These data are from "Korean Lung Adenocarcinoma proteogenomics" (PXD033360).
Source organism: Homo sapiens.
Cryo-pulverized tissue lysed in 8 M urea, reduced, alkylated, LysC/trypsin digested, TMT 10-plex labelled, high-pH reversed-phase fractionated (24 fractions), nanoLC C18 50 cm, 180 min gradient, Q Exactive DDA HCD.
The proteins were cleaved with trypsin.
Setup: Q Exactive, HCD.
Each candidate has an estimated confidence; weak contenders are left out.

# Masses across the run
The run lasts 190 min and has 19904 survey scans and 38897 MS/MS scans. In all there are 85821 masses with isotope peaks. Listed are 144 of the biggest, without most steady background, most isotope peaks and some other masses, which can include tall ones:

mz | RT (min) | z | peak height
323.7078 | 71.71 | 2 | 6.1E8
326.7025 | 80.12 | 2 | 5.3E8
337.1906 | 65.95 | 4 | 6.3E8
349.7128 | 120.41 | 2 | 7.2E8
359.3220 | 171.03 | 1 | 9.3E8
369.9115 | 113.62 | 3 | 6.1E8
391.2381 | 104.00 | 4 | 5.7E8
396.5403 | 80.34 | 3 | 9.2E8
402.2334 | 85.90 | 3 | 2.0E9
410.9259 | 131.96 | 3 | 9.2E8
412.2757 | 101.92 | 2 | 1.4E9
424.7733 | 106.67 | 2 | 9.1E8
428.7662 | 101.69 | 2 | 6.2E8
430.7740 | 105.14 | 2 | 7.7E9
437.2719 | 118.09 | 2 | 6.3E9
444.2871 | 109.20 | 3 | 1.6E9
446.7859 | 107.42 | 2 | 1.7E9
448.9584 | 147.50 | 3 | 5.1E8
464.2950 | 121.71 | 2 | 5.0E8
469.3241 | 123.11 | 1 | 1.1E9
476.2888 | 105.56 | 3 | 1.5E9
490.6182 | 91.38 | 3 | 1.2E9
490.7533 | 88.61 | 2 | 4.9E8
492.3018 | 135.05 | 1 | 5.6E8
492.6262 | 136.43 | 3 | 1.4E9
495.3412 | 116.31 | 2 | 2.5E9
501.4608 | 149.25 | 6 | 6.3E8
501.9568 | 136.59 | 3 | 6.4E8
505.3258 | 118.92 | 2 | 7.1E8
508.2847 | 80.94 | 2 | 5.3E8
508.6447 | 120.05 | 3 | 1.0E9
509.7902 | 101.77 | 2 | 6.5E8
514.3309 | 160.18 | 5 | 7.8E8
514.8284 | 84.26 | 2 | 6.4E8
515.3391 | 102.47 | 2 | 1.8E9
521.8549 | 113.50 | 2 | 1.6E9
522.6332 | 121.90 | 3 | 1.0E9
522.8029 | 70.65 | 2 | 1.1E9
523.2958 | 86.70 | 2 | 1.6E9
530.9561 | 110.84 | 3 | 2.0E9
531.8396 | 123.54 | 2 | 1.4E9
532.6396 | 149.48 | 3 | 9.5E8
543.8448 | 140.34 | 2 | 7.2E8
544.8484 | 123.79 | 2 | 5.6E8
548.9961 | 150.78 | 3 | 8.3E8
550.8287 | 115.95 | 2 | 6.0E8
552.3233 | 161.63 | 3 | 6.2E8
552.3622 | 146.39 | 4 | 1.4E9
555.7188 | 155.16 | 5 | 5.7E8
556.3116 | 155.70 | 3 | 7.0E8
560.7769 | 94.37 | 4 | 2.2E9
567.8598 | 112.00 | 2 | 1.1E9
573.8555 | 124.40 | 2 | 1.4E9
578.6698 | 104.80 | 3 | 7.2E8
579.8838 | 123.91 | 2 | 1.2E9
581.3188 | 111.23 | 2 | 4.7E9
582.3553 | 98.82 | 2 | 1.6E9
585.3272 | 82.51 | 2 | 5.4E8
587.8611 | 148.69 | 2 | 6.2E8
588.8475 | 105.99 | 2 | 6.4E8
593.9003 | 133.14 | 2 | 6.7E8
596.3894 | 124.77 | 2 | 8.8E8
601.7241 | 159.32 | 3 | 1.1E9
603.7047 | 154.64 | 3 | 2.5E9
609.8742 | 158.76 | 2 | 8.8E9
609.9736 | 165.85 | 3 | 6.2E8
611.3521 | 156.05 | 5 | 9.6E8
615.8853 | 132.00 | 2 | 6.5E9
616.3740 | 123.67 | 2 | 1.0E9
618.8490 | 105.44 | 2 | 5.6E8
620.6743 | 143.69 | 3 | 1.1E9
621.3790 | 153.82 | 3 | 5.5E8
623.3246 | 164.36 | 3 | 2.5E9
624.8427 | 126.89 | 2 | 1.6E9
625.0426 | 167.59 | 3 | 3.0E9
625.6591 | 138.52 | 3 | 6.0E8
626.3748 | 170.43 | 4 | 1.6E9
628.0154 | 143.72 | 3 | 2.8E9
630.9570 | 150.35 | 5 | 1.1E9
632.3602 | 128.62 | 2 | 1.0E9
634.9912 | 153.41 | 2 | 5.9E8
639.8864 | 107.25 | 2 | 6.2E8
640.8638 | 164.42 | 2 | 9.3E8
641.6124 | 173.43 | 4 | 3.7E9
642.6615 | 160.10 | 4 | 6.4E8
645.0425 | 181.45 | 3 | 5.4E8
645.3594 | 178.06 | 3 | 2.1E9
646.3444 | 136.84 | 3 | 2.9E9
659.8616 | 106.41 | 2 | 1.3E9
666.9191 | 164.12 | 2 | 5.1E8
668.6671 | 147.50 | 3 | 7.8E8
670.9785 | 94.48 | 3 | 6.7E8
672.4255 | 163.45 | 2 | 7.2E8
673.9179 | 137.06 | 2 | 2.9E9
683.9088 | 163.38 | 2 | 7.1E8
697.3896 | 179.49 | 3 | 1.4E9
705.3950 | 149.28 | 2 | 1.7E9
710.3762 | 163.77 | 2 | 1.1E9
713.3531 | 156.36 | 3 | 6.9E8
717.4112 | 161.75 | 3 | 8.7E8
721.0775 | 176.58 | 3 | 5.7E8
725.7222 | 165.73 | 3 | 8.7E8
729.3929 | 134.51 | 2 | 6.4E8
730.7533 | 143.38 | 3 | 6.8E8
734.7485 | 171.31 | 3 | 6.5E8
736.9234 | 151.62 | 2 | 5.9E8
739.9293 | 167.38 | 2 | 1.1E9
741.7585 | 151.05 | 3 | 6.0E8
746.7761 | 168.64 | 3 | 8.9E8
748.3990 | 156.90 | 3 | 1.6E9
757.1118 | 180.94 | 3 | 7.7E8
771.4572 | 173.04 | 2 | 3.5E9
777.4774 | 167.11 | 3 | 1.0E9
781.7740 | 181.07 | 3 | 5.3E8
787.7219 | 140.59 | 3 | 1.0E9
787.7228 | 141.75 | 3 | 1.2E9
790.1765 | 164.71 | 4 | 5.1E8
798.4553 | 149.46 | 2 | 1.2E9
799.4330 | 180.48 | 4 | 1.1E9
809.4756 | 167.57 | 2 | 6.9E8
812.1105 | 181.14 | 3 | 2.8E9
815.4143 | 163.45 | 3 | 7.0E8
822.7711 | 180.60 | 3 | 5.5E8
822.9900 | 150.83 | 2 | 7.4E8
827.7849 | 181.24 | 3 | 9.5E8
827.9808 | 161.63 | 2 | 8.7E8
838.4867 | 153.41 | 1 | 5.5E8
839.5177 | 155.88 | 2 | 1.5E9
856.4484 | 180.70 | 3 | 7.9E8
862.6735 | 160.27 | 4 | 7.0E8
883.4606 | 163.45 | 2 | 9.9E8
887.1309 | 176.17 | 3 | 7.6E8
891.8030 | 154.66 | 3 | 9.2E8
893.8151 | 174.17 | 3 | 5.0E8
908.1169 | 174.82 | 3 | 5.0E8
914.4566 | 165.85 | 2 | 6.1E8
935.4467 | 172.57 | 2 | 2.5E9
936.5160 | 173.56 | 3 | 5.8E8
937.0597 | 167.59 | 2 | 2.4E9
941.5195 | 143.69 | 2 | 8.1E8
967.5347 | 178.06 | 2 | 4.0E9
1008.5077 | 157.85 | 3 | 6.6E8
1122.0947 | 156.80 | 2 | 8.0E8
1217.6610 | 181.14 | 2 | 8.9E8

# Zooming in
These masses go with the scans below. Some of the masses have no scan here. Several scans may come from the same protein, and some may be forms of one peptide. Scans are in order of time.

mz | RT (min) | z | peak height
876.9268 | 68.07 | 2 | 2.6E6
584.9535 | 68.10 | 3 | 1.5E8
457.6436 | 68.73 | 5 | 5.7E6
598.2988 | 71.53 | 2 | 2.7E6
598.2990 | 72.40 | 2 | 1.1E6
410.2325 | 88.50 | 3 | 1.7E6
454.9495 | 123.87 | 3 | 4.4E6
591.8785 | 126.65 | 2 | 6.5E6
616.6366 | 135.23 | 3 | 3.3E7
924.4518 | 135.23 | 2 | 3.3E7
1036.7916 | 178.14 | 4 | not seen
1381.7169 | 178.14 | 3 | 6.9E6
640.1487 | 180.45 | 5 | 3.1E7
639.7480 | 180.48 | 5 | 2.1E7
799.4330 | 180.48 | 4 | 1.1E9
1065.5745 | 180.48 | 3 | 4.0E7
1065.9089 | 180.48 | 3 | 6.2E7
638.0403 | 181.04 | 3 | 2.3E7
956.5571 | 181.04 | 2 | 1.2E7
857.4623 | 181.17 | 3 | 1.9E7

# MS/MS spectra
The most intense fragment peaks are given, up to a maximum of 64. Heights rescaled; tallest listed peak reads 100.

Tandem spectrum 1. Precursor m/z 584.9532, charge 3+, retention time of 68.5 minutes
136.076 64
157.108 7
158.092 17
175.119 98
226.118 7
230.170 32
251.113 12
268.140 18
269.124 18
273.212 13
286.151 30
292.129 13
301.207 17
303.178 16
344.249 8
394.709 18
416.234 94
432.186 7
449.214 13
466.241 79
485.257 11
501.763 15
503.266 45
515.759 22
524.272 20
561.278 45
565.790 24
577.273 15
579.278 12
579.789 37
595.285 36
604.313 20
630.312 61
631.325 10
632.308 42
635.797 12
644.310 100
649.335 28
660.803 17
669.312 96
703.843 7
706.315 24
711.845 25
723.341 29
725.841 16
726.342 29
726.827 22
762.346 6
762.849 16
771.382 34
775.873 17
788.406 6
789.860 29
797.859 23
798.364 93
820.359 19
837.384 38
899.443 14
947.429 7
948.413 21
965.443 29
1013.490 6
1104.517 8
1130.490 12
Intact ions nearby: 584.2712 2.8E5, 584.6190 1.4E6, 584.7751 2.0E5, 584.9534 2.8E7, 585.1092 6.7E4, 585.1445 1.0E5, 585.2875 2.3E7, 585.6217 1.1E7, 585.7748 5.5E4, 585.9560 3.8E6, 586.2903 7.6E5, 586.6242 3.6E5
Peptide: [TMT6plex]-ADSERQNQEYQR
Probability correct: 0.99
From: Keratin, type I cytoskeletal 19 (KRT19, P08727) (or a close relative)
Peak identities:
mz,ion
136.076,Y immonium
157.108,y1-H2O
158.092,y1-NH3
175.119,y1
230.170,whole tag
273.212,a1
286.151,y2-NH3
292.129,internal YQ
301.207,b1
303.178,y2
394.709,b5++
416.234,b2
449.214,y3-NH3
466.241,y3
485.257,b3-H2O
503.266,b3
515.759,b7++
561.278,y8++
577.273,y4-H2O
579.278,precursor-NH3+++
579.789,b8++
595.285,y4
604.313,a4
632.308,b4
635.797,b9-NH3++
644.310,b9++
660.803,y10-NH3++
669.312,y10++
706.315,y5-NH3
723.341,y5
725.841,b10++
726.827,y11++
771.382,b5-NH3
788.406,b5
820.359,y6-NH3
837.384,y6
899.443,b6-NH3
947.429,y7-H2O
948.413,y7-NH3
965.443,y7
1013.490,b7-NH3
1104.517,y8-NH3

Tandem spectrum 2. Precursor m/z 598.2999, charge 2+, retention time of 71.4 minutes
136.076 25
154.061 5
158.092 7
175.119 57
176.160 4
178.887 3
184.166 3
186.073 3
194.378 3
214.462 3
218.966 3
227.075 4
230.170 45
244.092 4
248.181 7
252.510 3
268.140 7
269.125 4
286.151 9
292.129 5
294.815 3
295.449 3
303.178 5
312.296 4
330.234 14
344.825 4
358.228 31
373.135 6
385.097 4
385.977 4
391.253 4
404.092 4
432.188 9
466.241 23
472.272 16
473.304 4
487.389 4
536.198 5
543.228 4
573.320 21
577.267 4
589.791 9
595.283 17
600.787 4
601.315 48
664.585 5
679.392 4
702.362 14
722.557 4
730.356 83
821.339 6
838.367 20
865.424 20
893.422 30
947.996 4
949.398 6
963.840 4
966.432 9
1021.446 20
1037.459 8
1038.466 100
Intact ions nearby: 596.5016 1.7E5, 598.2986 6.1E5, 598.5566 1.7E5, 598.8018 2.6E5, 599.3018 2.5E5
Against scan 1, the neutral mass is about 557.25 Da lighter. Recurring here: that scan's y1, y2, y3 and y4.
Peptide: [TMT6plex]-QNQ[Deamidated]EYQR
Probability correct: 0.99
From: Keratin, type I cytoskeletal 19 (KRT19, P08727) (or a close relative)
Peak identities:
mz,ion
136.076,Y immonium
158.092,y1-NH3
175.119,y1
230.170,whole tag
244.092,internal NQ[Deamidated]
286.151,y2-NH3
292.129,internal YQ
303.178,y2
330.234,a1
358.228,b1
373.135,internal NQ[Deamidated]E
466.241,y3
472.272,b2
536.198,internal NQ[Deamidated]EY
573.320,a3
577.267,y4-H2O
589.791,precursor-NH3++
595.283,y4
601.315,b3
702.362,a4
730.356,b4
821.339,y6-NH3
838.367,y6
865.424,a5
893.422,b5

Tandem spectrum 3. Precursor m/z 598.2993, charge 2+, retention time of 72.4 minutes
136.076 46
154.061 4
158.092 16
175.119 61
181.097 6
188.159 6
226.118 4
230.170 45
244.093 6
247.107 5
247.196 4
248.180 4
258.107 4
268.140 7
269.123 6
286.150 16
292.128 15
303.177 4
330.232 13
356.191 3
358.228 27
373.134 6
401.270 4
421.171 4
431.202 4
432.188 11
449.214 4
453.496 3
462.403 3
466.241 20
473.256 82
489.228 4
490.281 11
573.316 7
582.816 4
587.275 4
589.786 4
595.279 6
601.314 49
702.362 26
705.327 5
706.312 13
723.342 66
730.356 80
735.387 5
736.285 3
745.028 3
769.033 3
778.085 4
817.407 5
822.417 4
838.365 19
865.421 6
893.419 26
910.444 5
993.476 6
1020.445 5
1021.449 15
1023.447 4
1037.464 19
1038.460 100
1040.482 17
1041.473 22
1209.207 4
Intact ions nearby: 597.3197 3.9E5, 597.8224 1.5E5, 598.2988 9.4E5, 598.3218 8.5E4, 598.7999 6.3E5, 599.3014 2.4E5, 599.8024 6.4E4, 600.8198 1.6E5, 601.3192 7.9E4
Same precursor as scan 2. A modification may sit on another residue here, which would move the fragments between the two sites. Shared peaks include that scan's b3, b4, b5, y1, y2, y3, y4 and y6.
Peptide: [TMT6plex]-QN[Deamidated]QEYQR
Probability correct: 0.99
From: Keratin, type I cytoskeletal 19 (KRT19, P08727) (or a close relative)
Peak identities:
mz,ion
136.076,Y immonium
158.092,y1-NH3
175.119,y1
230.170,whole tag
244.093,internal N[Deamidated]Q
258.107,internal QE
286.150,y2-NH3
292.128,internal YQ
303.177,y2
330.232,a1
358.228,b1
373.134,internal N[Deamidated]QE
421.171,internal QEY
449.214,y3-NH3
466.241,y3
473.256,b2
573.316,a3
589.786,precursor-NH3++
595.279,y4
601.314,b3
702.362,a4
705.327,y5-H2O
706.312,y5-NH3
723.342,y5
730.356,b4
838.365,y6
865.421,a5
893.419,b5

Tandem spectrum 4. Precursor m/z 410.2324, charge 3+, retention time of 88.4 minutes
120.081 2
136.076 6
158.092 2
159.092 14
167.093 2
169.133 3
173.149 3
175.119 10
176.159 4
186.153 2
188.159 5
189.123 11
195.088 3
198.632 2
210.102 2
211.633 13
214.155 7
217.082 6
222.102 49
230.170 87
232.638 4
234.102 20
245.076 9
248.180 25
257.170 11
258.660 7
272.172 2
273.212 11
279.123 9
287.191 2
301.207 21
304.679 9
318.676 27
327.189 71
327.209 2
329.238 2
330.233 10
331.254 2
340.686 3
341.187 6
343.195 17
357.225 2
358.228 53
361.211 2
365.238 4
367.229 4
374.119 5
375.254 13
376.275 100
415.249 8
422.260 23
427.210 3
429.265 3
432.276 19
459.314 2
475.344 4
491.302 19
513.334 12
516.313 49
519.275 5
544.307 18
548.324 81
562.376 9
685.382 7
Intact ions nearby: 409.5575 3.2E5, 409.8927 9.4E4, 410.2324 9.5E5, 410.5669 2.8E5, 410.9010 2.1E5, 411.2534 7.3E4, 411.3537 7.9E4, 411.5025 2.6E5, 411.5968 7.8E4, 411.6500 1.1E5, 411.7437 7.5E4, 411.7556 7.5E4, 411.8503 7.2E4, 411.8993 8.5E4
Peptide: [TMT6plex]-AGWHGDK[TMT6plex]
Probability correct: 0.99
From: Integrin beta-like protein 1 (ITGBL1, O95965)
Peak identities:
mz,ion
159.092,W immonium
167.093,internal HG-CO
195.088,internal HG
230.170,whole tag
273.212,a1
301.207,b1
330.233,a2
341.187,b4++
343.195,y4++
358.228,b2
376.275,y1
427.210,b6++
491.302,y2
516.313,a3
544.307,b3
548.324,y3
685.382,y4

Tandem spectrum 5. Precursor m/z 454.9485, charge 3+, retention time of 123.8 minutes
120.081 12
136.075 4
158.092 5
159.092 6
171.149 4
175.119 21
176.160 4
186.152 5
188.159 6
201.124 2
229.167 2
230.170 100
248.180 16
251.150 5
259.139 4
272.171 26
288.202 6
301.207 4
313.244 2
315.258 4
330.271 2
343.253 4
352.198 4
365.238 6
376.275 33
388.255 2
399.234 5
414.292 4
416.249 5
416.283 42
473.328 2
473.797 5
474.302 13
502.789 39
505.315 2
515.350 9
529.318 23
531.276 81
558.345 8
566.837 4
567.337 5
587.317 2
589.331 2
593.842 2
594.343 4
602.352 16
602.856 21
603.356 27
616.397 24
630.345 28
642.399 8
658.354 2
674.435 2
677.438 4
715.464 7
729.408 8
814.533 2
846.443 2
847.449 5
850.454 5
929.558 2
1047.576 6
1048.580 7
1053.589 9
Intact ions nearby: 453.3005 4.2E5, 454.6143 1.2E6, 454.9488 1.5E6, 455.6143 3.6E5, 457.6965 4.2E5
Peptide: [TMT6plex]-WDVVTRK[TMT6plex] with an M+1 precursor
Probability correct: 0.98
From: Activating signal cointegrator 1 complex subunit 3 (ASCC3, Q8N3C0)
Peak identities:
mz,ion
159.092,W immonium
230.170,whole tag
376.275,y1
388.255,a1
416.249,b1
416.283,y5++
473.797,y6++
474.302,y6++ M+1
515.350,y2-NH3
531.276,b2
602.352,a3
603.356,a3 M+1
616.397,y3-NH3
630.345,b3
715.464,y4-NH3
729.408,b4
814.533,y5-NH3
929.558,y6-NH3

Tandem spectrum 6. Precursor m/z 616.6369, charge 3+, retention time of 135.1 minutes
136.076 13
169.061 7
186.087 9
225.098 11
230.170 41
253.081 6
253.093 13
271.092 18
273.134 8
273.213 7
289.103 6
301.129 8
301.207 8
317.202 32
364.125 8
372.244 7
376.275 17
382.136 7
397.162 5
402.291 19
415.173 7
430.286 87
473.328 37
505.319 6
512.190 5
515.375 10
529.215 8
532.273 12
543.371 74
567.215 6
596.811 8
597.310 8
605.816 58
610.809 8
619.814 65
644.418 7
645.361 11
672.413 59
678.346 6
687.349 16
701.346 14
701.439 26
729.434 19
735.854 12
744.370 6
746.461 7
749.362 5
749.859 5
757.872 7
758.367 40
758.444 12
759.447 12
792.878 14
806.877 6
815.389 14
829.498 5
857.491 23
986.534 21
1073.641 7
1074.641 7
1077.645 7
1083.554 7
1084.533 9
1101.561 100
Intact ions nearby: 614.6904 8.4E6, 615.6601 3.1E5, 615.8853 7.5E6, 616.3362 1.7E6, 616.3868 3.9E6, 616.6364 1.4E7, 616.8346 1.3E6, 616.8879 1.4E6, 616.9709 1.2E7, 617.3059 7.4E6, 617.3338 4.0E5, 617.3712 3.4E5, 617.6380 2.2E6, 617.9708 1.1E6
Peptide: [TMT6plex]-SLLEGQEDHYNNLS
Probability correct: 0.99
From: Keratin, type I cytoskeletal 19 (KRT19, P08727) (or a close relative)
Peak identities:
mz,ion
136.076,Y immonium
186.087,internal GQ
225.098,internal DH-CO
230.170,whole tag
253.093,internal DH
273.134,internal HY-CO
301.129,internal HY
317.202,b1
364.125,internal EDH-H2O
382.136,internal EDH
402.291,a2
415.173,internal HYN
430.286,b2
515.375,a3
529.215,internal HYNN
543.371,b3
610.809,b9-H2O++
619.814,b9++
644.418,a4
672.413,b4
701.346,b10++
701.439,a5
729.434,b5
749.362,b11-H2O++
749.859,b11-NH3++
758.367,b11++
806.877,b12-NH3++
815.389,b12++
829.498,a6
857.491,b6
986.534,b7
1083.554,b8-H2O
1084.533,b8-NH3
1101.561,b8

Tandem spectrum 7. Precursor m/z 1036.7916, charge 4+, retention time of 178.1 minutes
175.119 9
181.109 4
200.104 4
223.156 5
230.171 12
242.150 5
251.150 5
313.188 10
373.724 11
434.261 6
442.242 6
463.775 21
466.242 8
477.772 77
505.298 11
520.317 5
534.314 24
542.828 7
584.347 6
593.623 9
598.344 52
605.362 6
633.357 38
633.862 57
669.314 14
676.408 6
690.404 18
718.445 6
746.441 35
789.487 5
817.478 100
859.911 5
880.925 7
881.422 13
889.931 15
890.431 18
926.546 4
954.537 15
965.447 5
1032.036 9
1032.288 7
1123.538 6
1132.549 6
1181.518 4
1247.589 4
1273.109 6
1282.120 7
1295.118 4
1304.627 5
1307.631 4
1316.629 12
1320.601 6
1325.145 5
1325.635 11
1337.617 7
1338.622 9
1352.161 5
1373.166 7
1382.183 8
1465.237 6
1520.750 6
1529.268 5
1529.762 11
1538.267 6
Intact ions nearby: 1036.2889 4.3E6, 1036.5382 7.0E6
Peptide: [TMT6plex]-FGAQLAHIQALISGIEAQLGDVRADSERQNQEYQR with an M+3 precursor
Probability correct: 0.75
Close rivals: [TMT6plex]-FGAQLAHIQALISGIEAQ[Deamidated]LGDVRADSERQNQEYQR with an M+2 precursor - 0.15
A deamidated peptide is hard to tell from a heavier isotope of the unmodified one.
From: Keratin, type I cytoskeletal 19 (KRT19, P08727) (or a close relative)
Peak identities for the first candidate:
mz,ion
175.119,y1
200.104,internal AQ
223.156,internal HI-CO
230.171,whole tag
242.150,internal QL
251.150,internal HI
313.188,internal AQL
434.261,b2
442.242,internal DVRA
466.242,y3
477.772,b7++
505.298,b3
534.314,b8++
593.623,y14+++
598.344,b9++
605.362,a4
633.357,b4
633.862,b10++
669.314,y10++
690.404,b11++
718.445,a5
746.441,b5
789.487,a6
817.478,b6
880.925,y14-H2O++
881.422,y14-NH3++
889.931,y14++
890.431,y14++ M+1
926.546,a7
954.537,b7
965.447,y7
1123.538,y19-NH3++
1273.109,y22-NH3++
1316.629,y23-NH3++
1320.601,y10-NH3
1325.145,y23++
1337.617,y10
1338.622,y10 M+1
1373.166,y24-NH3++
1465.237,y26-NH3++
1529.268,y27-NH3++
1529.762,y27-NH3++ M+1

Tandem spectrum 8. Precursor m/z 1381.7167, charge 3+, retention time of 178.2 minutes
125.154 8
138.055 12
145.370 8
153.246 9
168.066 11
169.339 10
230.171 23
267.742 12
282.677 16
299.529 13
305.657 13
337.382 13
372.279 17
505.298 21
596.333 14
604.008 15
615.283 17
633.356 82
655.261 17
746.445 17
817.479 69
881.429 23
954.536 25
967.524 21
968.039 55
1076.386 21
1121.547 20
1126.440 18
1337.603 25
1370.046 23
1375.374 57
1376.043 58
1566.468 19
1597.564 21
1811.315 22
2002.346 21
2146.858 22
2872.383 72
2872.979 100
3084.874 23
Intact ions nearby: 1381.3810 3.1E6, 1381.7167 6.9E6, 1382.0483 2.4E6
Peptide: [TMT6plex]-FGAQLAHIQALISGIEAQLGDVRADSERQNQEYQR with an M+2 precursor
Probability correct: 0.50
Close rivals: something unlisted - 0.50
From: Keratin, type I cytoskeletal 19 (KRT19, P08727) (or a close relative), if the peptide is right
Peak identities:
mz,ion
230.171,whole tag
505.298,b3
633.356,b4
746.445,b5
817.479,b6
954.536,b7
1121.547,y8
1375.374,precursor-NH3+++

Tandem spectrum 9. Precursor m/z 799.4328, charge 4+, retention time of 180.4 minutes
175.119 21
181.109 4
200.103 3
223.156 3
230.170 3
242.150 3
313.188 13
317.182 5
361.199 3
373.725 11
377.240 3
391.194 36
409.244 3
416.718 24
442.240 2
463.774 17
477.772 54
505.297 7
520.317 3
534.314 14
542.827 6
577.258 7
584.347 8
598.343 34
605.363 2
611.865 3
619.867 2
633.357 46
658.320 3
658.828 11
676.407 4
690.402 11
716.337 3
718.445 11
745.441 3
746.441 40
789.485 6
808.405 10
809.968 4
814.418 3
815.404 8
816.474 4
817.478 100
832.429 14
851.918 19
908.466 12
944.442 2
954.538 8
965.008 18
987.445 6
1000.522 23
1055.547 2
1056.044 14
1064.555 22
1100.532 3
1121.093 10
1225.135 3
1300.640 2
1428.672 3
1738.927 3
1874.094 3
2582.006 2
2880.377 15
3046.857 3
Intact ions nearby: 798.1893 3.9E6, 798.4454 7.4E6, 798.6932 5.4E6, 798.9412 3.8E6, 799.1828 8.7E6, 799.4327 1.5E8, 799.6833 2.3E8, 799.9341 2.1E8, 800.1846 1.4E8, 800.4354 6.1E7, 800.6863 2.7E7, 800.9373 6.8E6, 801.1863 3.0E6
Peptide: [TMT6plex]-FGAQLAHIQALISGIEAQLGDVRADSER
Probability correct: 0.99
From: Keratin, type I cytoskeletal 19 (KRT19, P08727) (or a close relative)
Peak identities:
mz,ion
175.119,y1
200.103,internal AQ
230.170,whole tag
242.150,internal QL
313.188,internal AQL
377.240,b1
391.194,y3
416.718,y7++
442.240,internal DVRA
477.772,b7++
505.297,b3
534.314,b8++
577.258,y5
598.343,b9++
605.363,a4
633.357,b4
658.828,y12++
690.402,b11++
716.337,y6-NH3
718.445,a5
746.441,b5
789.485,a6
808.405,y15++
809.968,b14-H2O++
814.418,y7-H2O
815.404,y7-NH3
817.478,b6
832.429,y7
851.918,y16++
908.466,y17++
954.538,b7
965.008,y18++
987.445,y9-NH3
1000.522,y19++
1055.547,y20-H2O++
1056.044,y20-NH3++
1064.555,y20++
1100.532,y10-NH3
1121.093,y21++
1225.135,y23++
1428.672,y13-NH3

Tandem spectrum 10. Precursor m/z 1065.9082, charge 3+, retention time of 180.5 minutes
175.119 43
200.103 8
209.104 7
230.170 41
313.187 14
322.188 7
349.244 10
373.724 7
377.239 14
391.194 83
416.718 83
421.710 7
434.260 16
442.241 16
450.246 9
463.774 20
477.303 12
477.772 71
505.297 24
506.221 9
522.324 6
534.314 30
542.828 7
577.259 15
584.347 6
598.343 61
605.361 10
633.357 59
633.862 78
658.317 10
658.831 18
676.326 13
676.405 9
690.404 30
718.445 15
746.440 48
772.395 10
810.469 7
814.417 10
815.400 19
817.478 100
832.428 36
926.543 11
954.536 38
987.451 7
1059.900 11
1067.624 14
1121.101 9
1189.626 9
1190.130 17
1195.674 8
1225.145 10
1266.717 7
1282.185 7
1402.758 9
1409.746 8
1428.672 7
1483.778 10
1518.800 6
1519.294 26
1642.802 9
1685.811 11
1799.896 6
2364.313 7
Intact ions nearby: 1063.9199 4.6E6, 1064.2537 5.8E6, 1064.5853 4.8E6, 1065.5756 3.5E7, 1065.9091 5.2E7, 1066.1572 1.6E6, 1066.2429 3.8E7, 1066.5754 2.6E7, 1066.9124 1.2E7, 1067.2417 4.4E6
Peptide: [TMT6plex]-FGAQLAHIQALISGIEAQLGDVRADSER with an M+1 precursor
Probability correct: 0.99
From: Keratin, type I cytoskeletal 19 (KRT19, P08727) (or a close relative)
Peak identities:
mz,ion
175.119,y1
200.103,internal AQ
209.104,internal AH
230.170,whole tag
313.187,internal AQL
322.188,internal LAH
349.244,a1
377.239,b1
391.194,y3
416.718,y7++
434.260,b2
442.241,internal DVRA
450.246,internal QLAH
477.303,a3
477.772,b7++
505.297,b3
506.221,y4
534.314,b8++
577.259,y5
598.343,b9++
605.361,a4
633.357,b4
633.862,b10++
658.831,y12++
690.404,b11++
718.445,a5
746.440,b5
814.417,y7-H2O
815.400,y7-NH3
817.478,b6
832.428,y7
926.543,a7
954.536,b7
987.451,y9-NH3
1059.900,precursor-NH3+++
1067.624,b8
1121.101,y21++
1189.626,y22++
1190.130,y22++ M+1
1195.674,b9
1225.145,y23++
1266.717,b10
1402.758,b25++
1409.746,y27++
1428.672,y13-NH3
1685.811,y16-NH3

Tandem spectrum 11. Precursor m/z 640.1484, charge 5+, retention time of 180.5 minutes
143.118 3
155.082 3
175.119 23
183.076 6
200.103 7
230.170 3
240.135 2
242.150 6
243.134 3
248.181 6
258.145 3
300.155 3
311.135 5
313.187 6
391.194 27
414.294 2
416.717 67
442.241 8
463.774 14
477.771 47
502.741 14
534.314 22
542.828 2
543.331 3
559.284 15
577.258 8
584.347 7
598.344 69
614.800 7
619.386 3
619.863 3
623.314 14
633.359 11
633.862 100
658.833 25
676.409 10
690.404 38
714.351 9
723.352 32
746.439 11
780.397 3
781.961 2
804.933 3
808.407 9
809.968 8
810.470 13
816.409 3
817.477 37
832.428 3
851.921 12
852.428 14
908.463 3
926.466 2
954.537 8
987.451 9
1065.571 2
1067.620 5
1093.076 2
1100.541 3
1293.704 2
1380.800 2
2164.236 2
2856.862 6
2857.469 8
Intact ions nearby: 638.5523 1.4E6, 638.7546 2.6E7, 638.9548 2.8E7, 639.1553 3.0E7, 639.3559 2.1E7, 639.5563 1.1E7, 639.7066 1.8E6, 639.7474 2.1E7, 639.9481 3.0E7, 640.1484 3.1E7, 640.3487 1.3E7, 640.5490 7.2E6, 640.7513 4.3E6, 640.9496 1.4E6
Peptide: [TMT6plex]-FGAQLAHIQALISGIEAQLGDVRADSER with an M+2 precursor
Probability correct: 0.99
From: Keratin, type I cytoskeletal 19 (KRT19, P08727) (or a close relative)
Peak identities:
mz,ion
175.119,y1
200.103,internal AQ
230.170,whole tag
240.135,internal ISG-H2O
242.150,internal QL
243.134,internal IE
258.145,internal ISG
300.155,internal GIE
313.187,internal AQL
391.194,y3
416.717,y7++
442.241,internal DVRA
477.771,b7++
502.741,y9++
534.314,b8++
559.284,y10++
577.258,y5
598.344,b9++
614.800,y11-NH3++
623.314,y11++
633.359,b4
633.862,b10++
658.833,y12++
690.404,b11++
714.351,y13-H2O++
723.352,y13++
746.439,b5
808.407,y15++
809.968,b14-H2O++
810.470,b14-H2O++ M+1
817.477,b6
832.428,y7
851.921,y16++
852.428,y16++ M+1
908.463,y17++
954.537,b7
987.451,y9-NH3
1065.571,precursor+++
1067.620,b8
1100.541,y10-NH3

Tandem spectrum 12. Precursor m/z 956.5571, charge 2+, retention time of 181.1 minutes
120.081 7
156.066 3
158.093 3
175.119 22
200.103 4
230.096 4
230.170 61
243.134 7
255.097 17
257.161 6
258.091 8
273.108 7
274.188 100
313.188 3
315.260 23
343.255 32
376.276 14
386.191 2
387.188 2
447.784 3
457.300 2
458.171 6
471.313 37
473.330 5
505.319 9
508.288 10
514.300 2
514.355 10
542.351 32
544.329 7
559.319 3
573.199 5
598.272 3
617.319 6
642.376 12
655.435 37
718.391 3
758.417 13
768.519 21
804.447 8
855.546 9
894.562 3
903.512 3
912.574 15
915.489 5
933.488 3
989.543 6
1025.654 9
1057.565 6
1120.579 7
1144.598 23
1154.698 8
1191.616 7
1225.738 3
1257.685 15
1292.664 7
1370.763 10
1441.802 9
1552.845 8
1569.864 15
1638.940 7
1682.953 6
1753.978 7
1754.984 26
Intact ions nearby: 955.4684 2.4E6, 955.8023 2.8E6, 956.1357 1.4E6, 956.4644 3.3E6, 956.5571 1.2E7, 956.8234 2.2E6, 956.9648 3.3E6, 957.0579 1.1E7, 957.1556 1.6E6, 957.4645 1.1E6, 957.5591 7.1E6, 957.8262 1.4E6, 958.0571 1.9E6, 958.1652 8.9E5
Peptide: [TMT6plex]-IQALISGIEAQLGDVR
Probability correct: 0.99
From: Keratin, type I cytoskeletal 19 (KRT19, P08727) (or a close relative)
Peak identities:
mz,ion
158.093,y1-NH3
175.119,y1
200.103,internal QA
230.170,whole tag
243.134,internal IE
257.161,y2-NH3
274.188,y2
313.188,internal QAL
315.260,a1
343.255,b1
387.188,internal SGIE
471.313,b2
514.355,a3
542.351,b3
559.319,y5
655.435,b4
758.417,y7
768.519,b5
855.546,b6
894.562,b7-H2O
912.574,b7
1025.654,b8
1057.565,y10
1144.598,y11
1154.698,b9
1225.738,b10
1257.685,y12
1370.763,y13
1441.802,y14
1552.845,y15-NH3
1569.864,y15
1638.940,b14

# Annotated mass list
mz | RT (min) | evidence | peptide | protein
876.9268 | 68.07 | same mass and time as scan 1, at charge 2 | [TMT6plex]-ADSERQNQEYQR | KRT19 (or a close relative)
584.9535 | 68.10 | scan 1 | [TMT6plex]-ADSERQNQEYQR | KRT19 (or a close relative)
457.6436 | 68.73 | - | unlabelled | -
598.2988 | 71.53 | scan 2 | [TMT6plex]-QNQ[Deamidated]EYQR | KRT19 (or a close relative)
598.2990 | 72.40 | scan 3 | [TMT6plex]-QN[Deamidated]QEYQR | KRT19 (or a close relative)
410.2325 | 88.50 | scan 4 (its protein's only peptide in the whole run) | [TMT6plex]-AGWHGDK[TMT6plex] | ITGBL1 (rests on one peptide)
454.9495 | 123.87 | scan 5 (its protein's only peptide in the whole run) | [TMT6plex]-WDVVTRK[TMT6plex] with an M+1 precursor | ASCC3 (rests on one peptide)
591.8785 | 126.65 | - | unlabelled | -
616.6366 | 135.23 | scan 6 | [TMT6plex]-SLLEGQEDHYNNLS | KRT19 (or a close relative)
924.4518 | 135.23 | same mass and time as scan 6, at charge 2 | [TMT6plex]-SLLEGQEDHYNNLS | KRT19 (or a close relative)
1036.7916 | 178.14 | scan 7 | [TMT6plex]-FGAQLAHIQALISGIEAQLGDVRADSERQNQEYQR with an M+3 precursor (uncertain) | KRT19 (or a close relative)
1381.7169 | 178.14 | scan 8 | [TMT6plex]-FGAQLAHIQALISGIEAQLGDVRADSERQNQEYQR with an M+2 precursor (uncertain) | KRT19 (or a close relative), if the peptide is right
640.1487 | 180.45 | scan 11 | [TMT6plex]-FGAQLAHIQALISGIEAQLGDVRADSER with an M+2 precursor | KRT19 (or a close relative)
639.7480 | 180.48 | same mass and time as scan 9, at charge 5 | [TMT6plex]-FGAQLAHIQALISGIEAQLGDVRADSER | KRT19 (or a close relative)
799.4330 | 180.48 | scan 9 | [TMT6plex]-FGAQLAHIQALISGIEAQLGDVRADSER | KRT19 (or a close relative)
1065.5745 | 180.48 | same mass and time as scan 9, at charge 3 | [TMT6plex]-FGAQLAHIQALISGIEAQLGDVRADSER | KRT19 (or a close relative)
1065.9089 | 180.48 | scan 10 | [TMT6plex]-FGAQLAHIQALISGIEAQLGDVRADSER with an M+1 precursor | KRT19 (or a close relative)
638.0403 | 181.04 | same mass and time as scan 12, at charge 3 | [TMT6plex]-IQALISGIEAQLGDVR | KRT19 (or a close relative)
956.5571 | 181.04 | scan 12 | [TMT6plex]-IQALISGIEAQLGDVR | KRT19 (or a close relative)
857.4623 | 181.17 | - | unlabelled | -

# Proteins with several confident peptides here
- Scans 1, 2, 3, 6, 7, 9, 10, 11 and 12: 6 peptides of Keratin, type I cytoskeletal 19 (KRT19, P08727). These scans cover residues 331-365 and 382-395 of its 400 residues. Scan 8 may belong here too.